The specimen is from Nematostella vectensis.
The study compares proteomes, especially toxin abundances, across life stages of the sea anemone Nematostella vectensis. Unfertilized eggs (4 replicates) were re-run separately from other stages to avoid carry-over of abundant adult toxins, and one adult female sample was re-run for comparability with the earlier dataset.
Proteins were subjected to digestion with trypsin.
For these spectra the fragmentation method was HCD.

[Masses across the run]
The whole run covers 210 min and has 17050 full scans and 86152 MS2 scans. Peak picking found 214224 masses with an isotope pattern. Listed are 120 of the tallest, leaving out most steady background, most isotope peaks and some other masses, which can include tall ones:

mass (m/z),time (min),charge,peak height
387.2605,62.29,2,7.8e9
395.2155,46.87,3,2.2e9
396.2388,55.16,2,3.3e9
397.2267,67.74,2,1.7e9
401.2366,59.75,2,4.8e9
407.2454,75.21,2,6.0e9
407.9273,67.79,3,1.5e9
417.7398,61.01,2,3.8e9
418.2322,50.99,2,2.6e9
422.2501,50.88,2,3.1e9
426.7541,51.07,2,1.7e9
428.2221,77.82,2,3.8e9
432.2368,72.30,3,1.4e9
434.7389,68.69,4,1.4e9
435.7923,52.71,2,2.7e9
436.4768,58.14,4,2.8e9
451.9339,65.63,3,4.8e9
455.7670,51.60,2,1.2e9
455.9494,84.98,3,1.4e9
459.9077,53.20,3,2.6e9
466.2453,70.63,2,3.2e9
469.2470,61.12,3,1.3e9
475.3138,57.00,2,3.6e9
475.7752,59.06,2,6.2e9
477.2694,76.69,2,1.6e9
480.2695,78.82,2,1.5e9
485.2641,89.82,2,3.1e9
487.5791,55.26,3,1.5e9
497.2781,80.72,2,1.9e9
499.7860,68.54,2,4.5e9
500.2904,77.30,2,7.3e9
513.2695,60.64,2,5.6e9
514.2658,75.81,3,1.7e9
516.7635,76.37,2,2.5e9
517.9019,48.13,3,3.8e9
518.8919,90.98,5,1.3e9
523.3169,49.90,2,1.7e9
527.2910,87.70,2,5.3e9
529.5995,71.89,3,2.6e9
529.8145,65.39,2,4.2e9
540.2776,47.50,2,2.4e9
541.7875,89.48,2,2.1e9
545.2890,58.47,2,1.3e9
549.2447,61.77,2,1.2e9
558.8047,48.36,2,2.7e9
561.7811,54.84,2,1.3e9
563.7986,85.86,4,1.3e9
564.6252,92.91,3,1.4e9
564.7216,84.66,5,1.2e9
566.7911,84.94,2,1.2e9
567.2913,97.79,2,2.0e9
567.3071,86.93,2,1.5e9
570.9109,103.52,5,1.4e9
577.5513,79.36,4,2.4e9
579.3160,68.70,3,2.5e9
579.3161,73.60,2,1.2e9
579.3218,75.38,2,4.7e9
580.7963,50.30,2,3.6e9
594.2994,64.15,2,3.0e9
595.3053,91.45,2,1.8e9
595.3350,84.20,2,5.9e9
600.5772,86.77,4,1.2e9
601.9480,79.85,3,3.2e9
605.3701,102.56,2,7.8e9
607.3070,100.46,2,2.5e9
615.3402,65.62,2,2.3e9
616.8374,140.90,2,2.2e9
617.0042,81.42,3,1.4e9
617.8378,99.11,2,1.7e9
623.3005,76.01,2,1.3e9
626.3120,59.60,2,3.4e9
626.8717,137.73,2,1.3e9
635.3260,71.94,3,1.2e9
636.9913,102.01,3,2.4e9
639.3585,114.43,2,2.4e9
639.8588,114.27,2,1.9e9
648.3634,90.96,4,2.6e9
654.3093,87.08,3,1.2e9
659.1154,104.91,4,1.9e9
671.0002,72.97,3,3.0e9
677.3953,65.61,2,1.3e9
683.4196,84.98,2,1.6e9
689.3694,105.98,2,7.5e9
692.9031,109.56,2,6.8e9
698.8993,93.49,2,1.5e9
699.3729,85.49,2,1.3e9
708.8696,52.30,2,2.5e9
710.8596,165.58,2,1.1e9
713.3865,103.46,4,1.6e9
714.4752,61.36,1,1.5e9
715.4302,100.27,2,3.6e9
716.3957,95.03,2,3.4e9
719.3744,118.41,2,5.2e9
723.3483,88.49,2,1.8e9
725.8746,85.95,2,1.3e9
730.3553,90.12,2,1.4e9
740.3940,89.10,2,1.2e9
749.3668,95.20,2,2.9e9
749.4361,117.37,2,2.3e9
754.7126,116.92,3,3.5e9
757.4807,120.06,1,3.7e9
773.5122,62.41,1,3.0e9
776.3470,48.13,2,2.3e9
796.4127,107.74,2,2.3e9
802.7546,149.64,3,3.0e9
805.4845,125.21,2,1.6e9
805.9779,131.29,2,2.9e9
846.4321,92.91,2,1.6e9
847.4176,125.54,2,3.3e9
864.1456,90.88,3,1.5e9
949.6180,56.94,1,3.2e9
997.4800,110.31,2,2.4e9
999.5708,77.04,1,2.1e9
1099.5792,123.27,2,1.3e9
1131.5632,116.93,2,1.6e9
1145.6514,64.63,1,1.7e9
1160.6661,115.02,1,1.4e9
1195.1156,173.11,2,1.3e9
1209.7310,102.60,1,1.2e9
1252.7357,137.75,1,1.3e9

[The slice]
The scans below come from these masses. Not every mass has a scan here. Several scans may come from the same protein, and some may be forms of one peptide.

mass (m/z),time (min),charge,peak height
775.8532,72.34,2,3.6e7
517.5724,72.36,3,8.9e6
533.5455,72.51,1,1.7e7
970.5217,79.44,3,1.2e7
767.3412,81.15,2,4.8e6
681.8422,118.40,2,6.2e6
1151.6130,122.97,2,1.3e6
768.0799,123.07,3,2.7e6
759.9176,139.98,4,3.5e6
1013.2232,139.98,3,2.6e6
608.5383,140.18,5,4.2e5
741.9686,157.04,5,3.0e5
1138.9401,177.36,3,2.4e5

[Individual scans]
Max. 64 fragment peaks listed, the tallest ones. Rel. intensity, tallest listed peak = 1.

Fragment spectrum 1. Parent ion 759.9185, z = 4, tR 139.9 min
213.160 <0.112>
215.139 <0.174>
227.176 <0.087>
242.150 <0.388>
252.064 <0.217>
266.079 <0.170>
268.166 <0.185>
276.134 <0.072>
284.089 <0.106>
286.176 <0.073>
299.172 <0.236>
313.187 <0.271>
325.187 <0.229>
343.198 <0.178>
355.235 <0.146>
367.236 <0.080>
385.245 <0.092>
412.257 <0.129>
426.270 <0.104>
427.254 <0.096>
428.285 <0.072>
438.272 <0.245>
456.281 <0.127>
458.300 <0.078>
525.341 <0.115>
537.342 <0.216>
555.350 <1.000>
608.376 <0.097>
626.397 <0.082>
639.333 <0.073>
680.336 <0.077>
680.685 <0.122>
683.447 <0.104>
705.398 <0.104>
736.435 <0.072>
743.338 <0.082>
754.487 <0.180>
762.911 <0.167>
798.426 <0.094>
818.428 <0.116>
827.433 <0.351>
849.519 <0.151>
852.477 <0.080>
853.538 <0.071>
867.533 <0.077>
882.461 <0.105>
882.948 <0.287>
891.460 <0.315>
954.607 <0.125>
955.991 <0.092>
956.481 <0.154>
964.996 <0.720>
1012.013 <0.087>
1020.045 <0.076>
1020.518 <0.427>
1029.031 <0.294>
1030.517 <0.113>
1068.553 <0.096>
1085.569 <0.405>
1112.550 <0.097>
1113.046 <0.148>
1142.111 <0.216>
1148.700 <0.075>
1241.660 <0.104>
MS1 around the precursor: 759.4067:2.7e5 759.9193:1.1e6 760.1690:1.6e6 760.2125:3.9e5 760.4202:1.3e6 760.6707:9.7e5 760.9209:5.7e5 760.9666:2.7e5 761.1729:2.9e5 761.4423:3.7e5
Matches:
1) GLATLVAQLLQFQEDNFGHTVAKPPLTK (confidence 99%)
Peak identities:
458.30 y4
683.45 y6
754.49 y7
853.54 y8
954.61 y9
705.40 y13++
762.91 y14++
827.43 y15++
891.46 y16++
965.00 y17++
1029.03 y18++
1085.57 y19++
242.15 b3
343.20 b4
456.28 b5
555.35 b6
626.40 b7
867.53 b9
1142.11 b21++
1241.66 b23++
818.43 y15-H2O++
882.46 y16-H2O++
882.95 y16-NH3++
955.99 y17-H2O++
956.48 y17-NH3++
1020.52 y18-NH3++
325.19 b4-H2O
438.27 b5-H2O
537.34 b6-H2O
608.38 b7-H2O
736.44 b8-H2O
849.52 b9-H2O
428.29 a5
213.16 int(LV)
215.14 int(TL)
227.18 int(LL)
268.17 int(LAT-H2O)
276.13 int(QF)
286.18 int(LAT)
299.17 int(VAQ)
313.19 int(AQL)
355.24 int(QLL)
385.25 int(ATLV)
412.26 int(LVAQ)
426.27 int(AQLL)

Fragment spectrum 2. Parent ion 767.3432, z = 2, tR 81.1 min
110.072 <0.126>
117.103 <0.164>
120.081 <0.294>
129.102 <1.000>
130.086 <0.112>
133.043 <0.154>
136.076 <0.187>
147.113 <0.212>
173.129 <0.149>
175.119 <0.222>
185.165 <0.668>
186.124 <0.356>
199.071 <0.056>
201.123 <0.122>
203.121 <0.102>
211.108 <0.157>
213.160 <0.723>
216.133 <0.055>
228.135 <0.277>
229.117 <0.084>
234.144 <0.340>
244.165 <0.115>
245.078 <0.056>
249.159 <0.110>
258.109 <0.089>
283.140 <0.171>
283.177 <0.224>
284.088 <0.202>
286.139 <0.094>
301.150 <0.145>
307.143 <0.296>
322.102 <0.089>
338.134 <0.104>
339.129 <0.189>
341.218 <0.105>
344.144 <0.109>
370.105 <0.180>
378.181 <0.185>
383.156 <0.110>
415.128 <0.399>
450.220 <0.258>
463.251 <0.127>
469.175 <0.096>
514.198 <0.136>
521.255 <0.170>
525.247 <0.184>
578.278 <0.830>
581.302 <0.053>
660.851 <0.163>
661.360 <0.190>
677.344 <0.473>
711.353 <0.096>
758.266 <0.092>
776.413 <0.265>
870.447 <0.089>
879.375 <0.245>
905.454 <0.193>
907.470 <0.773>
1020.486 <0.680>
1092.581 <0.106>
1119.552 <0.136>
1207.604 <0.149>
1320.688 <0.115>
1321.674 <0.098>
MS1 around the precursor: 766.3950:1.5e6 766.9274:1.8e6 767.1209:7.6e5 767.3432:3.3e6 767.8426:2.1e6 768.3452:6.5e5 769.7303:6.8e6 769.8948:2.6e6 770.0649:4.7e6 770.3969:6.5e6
Matches:
1) N[Ammonia-loss]GEMVDEVVGASESK (confidence 70%)
2) something else (confidence 30%)
Peak identities:
147.11 y1
234.14 y2
450.22 y4
521.26 y5
578.28 y6
677.34 y7
776.41 y8
905.45 y9
1020.49 y10
1119.55 y11
284.09 b3
415.13 b4
514.20 b5
758.27 b7
129.10 y1-H2O
130.09 y1-NH3
216.13 y2-H2O
228.14 int(VGA)
344.14 int(VDE)

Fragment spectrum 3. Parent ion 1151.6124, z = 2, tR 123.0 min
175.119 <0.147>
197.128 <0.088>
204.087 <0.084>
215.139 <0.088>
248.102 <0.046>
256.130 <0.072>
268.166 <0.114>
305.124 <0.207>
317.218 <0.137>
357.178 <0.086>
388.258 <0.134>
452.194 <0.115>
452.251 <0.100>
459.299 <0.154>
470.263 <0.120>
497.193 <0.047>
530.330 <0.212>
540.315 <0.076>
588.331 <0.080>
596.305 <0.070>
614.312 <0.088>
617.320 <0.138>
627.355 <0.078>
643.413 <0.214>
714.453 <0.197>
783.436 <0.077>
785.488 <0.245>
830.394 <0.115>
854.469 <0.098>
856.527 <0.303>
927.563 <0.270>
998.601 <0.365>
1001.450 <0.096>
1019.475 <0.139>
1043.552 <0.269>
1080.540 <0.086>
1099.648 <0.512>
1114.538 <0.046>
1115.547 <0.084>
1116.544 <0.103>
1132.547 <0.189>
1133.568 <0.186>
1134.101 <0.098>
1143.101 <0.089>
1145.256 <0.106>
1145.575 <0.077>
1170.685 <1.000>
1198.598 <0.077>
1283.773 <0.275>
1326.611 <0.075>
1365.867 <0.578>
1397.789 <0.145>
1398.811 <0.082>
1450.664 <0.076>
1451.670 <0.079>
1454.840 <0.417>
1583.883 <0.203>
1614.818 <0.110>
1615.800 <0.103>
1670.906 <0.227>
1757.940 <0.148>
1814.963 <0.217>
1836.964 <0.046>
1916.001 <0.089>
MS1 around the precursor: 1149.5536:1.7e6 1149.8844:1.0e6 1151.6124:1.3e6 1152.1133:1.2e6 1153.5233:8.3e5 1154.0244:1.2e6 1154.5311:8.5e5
Matches:
1) ITATTGSSEGNIATAAAAALAAAAVK (confidence 99%)
Peak identities:
317.22 y3
388.26 y4
530.33 y6
643.41 y7
714.45 y8
785.49 y9
856.53 y10
927.56 y11
998.60 y12
1099.65 y13
1170.69 y14
1283.77 y15
1454.84 y17
1583.88 y18
1670.91 y19
1757.94 y20
1814.96 y21
1916.00 y22
215.14 b2
1132.55 b12
783.44 y18-H2O++
197.13 b2-H2O
268.17 b3-H2O
470.26 b5-H2O
614.31 b7-H2O
830.39 b9-H2O
1001.45 b11-H2O
1114.54 b12-H2O
1143.10 parent-NH3++

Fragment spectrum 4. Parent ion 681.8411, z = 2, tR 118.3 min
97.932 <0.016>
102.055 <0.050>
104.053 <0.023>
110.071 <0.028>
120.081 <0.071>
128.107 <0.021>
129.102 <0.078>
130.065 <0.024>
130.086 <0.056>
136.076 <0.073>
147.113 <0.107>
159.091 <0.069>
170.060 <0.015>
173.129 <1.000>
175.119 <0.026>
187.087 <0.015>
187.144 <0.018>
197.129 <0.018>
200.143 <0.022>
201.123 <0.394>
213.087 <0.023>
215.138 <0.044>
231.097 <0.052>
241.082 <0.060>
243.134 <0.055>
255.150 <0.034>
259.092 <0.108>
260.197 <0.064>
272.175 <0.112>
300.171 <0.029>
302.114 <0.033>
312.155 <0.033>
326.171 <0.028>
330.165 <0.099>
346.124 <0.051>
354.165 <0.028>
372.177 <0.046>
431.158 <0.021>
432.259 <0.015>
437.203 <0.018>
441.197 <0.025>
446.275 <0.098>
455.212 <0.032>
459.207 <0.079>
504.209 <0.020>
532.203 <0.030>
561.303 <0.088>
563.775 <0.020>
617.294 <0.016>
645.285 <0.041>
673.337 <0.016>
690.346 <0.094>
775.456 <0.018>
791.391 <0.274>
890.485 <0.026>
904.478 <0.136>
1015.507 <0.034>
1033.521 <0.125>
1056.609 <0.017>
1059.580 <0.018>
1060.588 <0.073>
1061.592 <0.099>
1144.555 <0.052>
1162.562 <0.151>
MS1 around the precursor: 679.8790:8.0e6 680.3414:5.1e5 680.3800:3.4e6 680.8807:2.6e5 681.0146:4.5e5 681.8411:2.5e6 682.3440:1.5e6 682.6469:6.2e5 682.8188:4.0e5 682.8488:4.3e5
Matches:
1) SLEELTEDWLK (confidence 99%)
Peak identities:
147.11 y1
260.20 y2
446.28 y3
561.30 y4
690.35 y5
791.39 y6
904.48 y7
1033.52 y8
1162.56 y9
201.12 b2
330.17 b3
459.21 b4
673.34 b6
129.10 y1-H2O
130.09 y1-NH3
1015.51 y8-H2O
1144.56 y9-H2O
312.16 b3-H2O
441.20 b4-H2O
173.13 a2
187.14 int(LT-CO)
197.13 int(LT-H2O)
213.09 int(TE-H2O)
215.14 int(LT)
231.10 int(TE)
241.08 int(EE-H2O)
243.13 int(LE)
259.09 int(EE)
272.18 int(WL-CO)
300.17 int(WL)
302.11 int(DW)
346.12 int(TED)
354.17 int(LEE-H2O)
372.18 int(LEE)
431.16 int(EDW)
532.20 int(TEDW)
102.06 imm(E)
159.09 imm(W)

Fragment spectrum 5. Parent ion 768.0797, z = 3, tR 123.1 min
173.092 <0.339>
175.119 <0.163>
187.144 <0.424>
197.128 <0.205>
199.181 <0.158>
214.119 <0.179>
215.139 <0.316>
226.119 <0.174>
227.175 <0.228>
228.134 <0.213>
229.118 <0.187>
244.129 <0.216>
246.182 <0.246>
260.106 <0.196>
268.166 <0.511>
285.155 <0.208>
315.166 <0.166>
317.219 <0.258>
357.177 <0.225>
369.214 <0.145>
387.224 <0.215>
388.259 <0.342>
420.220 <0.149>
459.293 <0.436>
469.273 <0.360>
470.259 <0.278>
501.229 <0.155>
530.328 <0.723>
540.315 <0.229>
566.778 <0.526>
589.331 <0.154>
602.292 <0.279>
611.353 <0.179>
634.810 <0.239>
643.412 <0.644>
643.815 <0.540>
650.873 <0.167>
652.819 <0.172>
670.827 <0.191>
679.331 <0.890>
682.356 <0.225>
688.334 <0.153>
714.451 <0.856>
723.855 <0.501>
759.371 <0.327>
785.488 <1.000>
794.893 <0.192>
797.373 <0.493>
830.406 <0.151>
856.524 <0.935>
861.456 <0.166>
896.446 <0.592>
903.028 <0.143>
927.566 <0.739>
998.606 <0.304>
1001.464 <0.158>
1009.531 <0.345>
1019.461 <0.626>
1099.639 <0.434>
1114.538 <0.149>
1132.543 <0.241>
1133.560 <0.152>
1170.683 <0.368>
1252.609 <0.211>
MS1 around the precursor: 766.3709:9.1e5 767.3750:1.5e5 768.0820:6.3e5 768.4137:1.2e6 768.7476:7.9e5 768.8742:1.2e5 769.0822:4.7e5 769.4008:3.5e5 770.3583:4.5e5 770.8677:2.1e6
Same neutral mass as scan 3, at another charge and at about the same time. The peaks in common include that scan's y7, y8, y9, y10, y11, y12, y13 and y14.
Matches:
1) ITATTGSSEGNIATAAAAALAAAAVK (confidence 99%)
Peak identities:
246.18 y2
317.22 y3
388.26 y4
459.29 y5
530.33 y6
643.41 y7
714.45 y8
785.49 y9
856.52 y10
927.57 y11
998.61 y12
1099.64 y13
1170.68 y14
215.14 b2
387.22 b4
1019.46 b11
1132.54 b12
197.13 b2-H2O
268.17 b3-H2O
369.21 b4-H2O
470.26 b5-H2O
1001.46 b11-H2O
1114.54 b12-H2O
187.14 a2
173.09 int(TA)
214.12 int(AAA)
226.12 int(ATA-H2O)
228.13 int(NI)
244.13 int(ATA)
285.16 int(GNI)
315.17 int(ATAA)

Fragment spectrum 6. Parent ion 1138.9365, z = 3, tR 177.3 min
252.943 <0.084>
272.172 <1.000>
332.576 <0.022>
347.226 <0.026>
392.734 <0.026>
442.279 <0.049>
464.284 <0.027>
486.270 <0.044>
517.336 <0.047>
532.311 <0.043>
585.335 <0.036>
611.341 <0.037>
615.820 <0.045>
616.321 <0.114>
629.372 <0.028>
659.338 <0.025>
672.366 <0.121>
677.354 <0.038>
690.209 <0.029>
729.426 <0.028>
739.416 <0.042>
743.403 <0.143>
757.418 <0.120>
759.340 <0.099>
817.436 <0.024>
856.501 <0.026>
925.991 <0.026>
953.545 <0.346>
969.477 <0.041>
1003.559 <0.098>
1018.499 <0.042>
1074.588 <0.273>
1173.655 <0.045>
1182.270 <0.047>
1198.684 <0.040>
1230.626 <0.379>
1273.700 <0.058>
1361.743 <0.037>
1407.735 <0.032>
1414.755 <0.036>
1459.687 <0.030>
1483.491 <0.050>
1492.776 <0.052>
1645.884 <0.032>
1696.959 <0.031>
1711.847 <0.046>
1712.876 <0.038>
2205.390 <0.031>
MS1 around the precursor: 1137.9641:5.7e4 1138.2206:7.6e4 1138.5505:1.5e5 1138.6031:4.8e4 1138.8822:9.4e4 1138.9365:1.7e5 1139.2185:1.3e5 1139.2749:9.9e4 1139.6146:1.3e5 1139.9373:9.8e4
Matches:
1) LGPLTFQPVPFSQQGNPIMSTVAFLASVVDPR at M+1 (confidence 80%)
2) LGPLTFQPVPFSQQGN[Deamidated]PIMSTVAFLASVVDPR (confidence 5%)
3) something else (confidence 15%)
The 1 Da shift has two readings: isotope or deamidation.
Peak identities for the first candidate:
272.17 y2
486.27 y4
585.34 y5
672.37 y6
743.40 y7
856.50 y8
1003.56 y9
1074.59 y10
1173.66 y11
1361.74 y13
1492.78 y14
629.37 b6
757.42 b7
953.55 b9
1711.85 b16
464.28 b5-H2O
739.42 b7-H2O
729.43 a7

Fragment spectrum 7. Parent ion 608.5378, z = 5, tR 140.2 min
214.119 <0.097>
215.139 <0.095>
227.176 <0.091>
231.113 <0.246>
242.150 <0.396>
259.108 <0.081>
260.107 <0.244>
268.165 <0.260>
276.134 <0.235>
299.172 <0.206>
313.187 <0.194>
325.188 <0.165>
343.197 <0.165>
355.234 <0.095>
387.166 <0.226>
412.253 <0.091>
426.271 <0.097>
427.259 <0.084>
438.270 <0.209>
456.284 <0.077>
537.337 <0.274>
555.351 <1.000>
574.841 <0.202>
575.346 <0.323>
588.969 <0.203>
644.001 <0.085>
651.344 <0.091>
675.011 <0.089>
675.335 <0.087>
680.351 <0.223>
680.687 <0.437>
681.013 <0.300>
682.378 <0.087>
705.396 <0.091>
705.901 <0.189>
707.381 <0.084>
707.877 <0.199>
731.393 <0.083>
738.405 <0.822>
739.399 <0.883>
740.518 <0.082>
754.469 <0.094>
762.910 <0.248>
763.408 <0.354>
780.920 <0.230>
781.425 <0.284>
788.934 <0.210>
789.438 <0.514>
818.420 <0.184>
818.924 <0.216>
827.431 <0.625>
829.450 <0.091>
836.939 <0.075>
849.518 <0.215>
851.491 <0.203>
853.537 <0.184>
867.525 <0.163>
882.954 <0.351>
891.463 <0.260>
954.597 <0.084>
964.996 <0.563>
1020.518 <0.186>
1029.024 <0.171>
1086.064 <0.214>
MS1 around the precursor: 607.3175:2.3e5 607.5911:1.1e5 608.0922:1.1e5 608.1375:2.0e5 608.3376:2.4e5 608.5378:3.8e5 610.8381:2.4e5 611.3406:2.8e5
Matches:
1) GLATLVAQLLQFQEDNFGHTVAKPPLTK at M+2 (confidence 99%)
Peak identities:
954.60 y9
574.84 y11++
705.40 y13++
762.91 y14++
827.43 y15++
891.46 y16++
965.00 y17++
1029.02 y18++
242.15 b3
343.20 b4
456.28 b5
555.35 b6
867.53 b9
818.42 y15-H2O++
818.92 y15-NH3++
882.95 y16-NH3++
1020.52 y18-NH3++
325.19 b4-H2O
438.27 b5-H2O
537.34 b6-H2O
849.52 b9-H2O
215.14 int(TL)
227.18 int(LL)
276.13 int(QF)
299.17 int(VAQ)
313.19 int(AQL)
355.23 int(QLL)
412.25 int(LVAQ)
426.27 int(AQLL)
575.35 y11++ 13C
705.90 y13++ 13C
763.41 y14++ 13C

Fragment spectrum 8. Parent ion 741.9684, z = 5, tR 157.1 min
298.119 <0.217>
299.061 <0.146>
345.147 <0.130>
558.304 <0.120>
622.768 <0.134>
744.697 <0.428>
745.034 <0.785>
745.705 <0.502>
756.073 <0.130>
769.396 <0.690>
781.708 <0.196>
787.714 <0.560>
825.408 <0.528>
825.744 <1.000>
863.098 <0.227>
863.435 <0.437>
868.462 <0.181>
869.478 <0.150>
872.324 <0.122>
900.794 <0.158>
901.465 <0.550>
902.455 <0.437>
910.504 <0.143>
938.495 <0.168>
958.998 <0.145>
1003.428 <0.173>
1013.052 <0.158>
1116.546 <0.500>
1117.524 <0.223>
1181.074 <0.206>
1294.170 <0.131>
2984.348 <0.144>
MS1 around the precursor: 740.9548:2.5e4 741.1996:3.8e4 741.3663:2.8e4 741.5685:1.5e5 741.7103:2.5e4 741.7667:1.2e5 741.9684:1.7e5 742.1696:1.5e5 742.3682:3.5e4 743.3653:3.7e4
Matches:
1) EWTDQETLLLLEGMELFKDDWNKVAEHVGTR at M+3 (confidence 90%)
Peak identities:
769.40 y7
868.46 y8
901.47 y15++
1116.55 y19++
744.70 y19+++
1181.07 y20++
787.71 y20+++
825.41 y21+++
1294.17 y22++
863.10 y22+++
900.79 y23+++
938.50 y24+++
1003.43 b8
298.12 b2-H2O
745.03 y19+++ 13C
825.74 y21+++ 13C
863.44 y22+++ 13C

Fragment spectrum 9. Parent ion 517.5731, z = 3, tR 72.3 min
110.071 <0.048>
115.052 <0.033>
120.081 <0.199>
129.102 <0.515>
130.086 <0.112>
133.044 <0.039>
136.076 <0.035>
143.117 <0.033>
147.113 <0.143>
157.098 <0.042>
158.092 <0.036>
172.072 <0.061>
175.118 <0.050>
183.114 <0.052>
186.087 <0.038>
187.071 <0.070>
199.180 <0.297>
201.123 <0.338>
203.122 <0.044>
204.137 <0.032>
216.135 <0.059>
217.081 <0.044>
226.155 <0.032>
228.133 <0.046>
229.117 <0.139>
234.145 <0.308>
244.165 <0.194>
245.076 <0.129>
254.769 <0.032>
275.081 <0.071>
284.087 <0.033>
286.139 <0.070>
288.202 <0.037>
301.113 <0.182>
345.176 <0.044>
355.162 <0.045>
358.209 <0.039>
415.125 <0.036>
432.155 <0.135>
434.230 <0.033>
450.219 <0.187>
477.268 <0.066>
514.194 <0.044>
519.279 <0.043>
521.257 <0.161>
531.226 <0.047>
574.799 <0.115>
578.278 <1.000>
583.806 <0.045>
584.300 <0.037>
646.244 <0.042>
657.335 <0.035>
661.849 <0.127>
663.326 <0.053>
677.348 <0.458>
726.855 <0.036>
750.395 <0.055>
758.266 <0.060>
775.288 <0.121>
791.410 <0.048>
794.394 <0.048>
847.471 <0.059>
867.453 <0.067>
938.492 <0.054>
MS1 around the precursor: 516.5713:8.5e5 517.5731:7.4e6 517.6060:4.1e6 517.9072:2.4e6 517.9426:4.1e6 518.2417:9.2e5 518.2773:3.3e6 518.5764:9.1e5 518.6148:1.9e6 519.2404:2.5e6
Matches:
1) NGEMVDEVVGASESK (confidence 99%)
Peak identities:
147.11 y1
234.15 y2
450.22 y4
521.26 y5
578.28 y6
677.35 y7
172.07 b2
301.11 b3
432.16 b4
531.23 b5
646.24 b6
775.29 b7
129.10 y1-H2O
130.09 y1-NH3
216.14 y2-H2O
345.18 y3-H2O
284.09 b3-NH3
415.13 b4-NH3
514.19 b5-NH3
758.27 b7-NH3
157.10 int(VG)
187.07 int(GE)
201.12 int(EV-CO)
217.08 int(SE)
228.13 int(VGA)
229.12 int(EV)
245.08 int(DE)

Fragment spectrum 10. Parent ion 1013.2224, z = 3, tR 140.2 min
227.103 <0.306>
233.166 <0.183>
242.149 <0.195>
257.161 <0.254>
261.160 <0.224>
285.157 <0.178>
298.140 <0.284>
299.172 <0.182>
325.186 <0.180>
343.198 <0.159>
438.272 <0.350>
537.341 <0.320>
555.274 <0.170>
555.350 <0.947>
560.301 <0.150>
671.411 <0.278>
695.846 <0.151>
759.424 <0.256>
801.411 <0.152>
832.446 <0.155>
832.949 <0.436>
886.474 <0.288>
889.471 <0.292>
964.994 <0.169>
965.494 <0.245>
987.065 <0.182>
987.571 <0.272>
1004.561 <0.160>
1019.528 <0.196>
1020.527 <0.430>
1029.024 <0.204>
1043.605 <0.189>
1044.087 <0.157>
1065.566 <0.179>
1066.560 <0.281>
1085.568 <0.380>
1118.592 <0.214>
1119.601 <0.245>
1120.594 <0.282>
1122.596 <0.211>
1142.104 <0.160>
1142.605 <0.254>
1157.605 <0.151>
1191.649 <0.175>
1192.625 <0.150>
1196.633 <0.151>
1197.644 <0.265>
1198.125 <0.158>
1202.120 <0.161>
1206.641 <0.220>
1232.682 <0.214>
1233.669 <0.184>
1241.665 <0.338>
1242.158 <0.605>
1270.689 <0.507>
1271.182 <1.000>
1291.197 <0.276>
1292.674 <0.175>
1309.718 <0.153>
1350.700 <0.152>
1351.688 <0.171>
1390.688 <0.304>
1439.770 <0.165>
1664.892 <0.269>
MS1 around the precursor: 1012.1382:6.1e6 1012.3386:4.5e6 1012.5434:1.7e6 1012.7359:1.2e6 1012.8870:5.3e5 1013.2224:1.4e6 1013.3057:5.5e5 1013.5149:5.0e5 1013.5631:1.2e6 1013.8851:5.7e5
Matches:
1) GLATLVAQLLQFQEDNFGHTVAKPPLTK at M+1 (confidence 90%)
Peak identities:
964.99 y17++
1029.02 y18++
1085.57 y19++
1291.20 y23++
242.15 b3
343.20 b4
555.35 b6
1142.10 b21++
1241.67 b23++
1020.53 y18-NH3++
1197.64 y21-NH3++
325.19 b4-H2O
438.27 b5-H2O
537.34 b6-H2O
299.17 int(VAQ)
965.49 y17++ 13C
1142.61 b21++ 13C
1242.16 b23++ 13C

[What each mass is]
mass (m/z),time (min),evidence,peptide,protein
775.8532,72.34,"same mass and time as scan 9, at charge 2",NGEMVDEVVGASESK,Thioredoxin (A7RQN2)
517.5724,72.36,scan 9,NGEMVDEVVGASESK,Thioredoxin (A7RQN2)
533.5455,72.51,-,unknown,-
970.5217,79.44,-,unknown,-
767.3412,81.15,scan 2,N[Ammonia-loss]GEMVDEVVGASESK (uncertain),"Thioredoxin (A7RQN2), if the peptide is right"
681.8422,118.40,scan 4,SLEELTEDWLK,ADF-H domain-containing protein (A7STG9)
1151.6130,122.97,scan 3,ITATTGSSEGNIATAAAAALAAAAVK,SWI/SNF complex subunit SMARCC2 (A7RGR1)
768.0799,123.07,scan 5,ITATTGSSEGNIATAAAAALAAAAVK,SWI/SNF complex subunit SMARCC2 (A7RGR1)
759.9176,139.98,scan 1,GLATLVAQLLQFQEDNFGHTVAKPPLTK,SWI/SNF complex subunit SMARCC2 (A7RGR1)
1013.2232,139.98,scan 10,GLATLVAQLLQFQEDNFGHTVAKPPLTK at M+1,SWI/SNF complex subunit SMARCC2 (A7RGR1)
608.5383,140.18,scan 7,GLATLVAQLLQFQEDNFGHTVAKPPLTK at M+2,SWI/SNF complex subunit SMARCC2 (A7RGR1)
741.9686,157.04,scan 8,EWTDQETLLLLEGMELFKDDWNKVAEHVGTR at M+3,SWI/SNF complex subunit SMARCC2 (A7RGR1)
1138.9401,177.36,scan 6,LGPLTFQPVPFSQQGNPIMSTVAFLASVVDPR at M+1 (uncertain),SWI/SNF complex subunit SMARCC2 (A7RGR1)

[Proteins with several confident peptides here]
- Scans 1, 3, 5, 6, 7, 8 and 10: 4 peptides of SWI/SNF complex subunit SMARCC2 (NEMVEDRAFT_v1g30373, A7RGR1). These scans cover residues 48-75, 609-639, 663-694 and 826-851 of its 961 residues.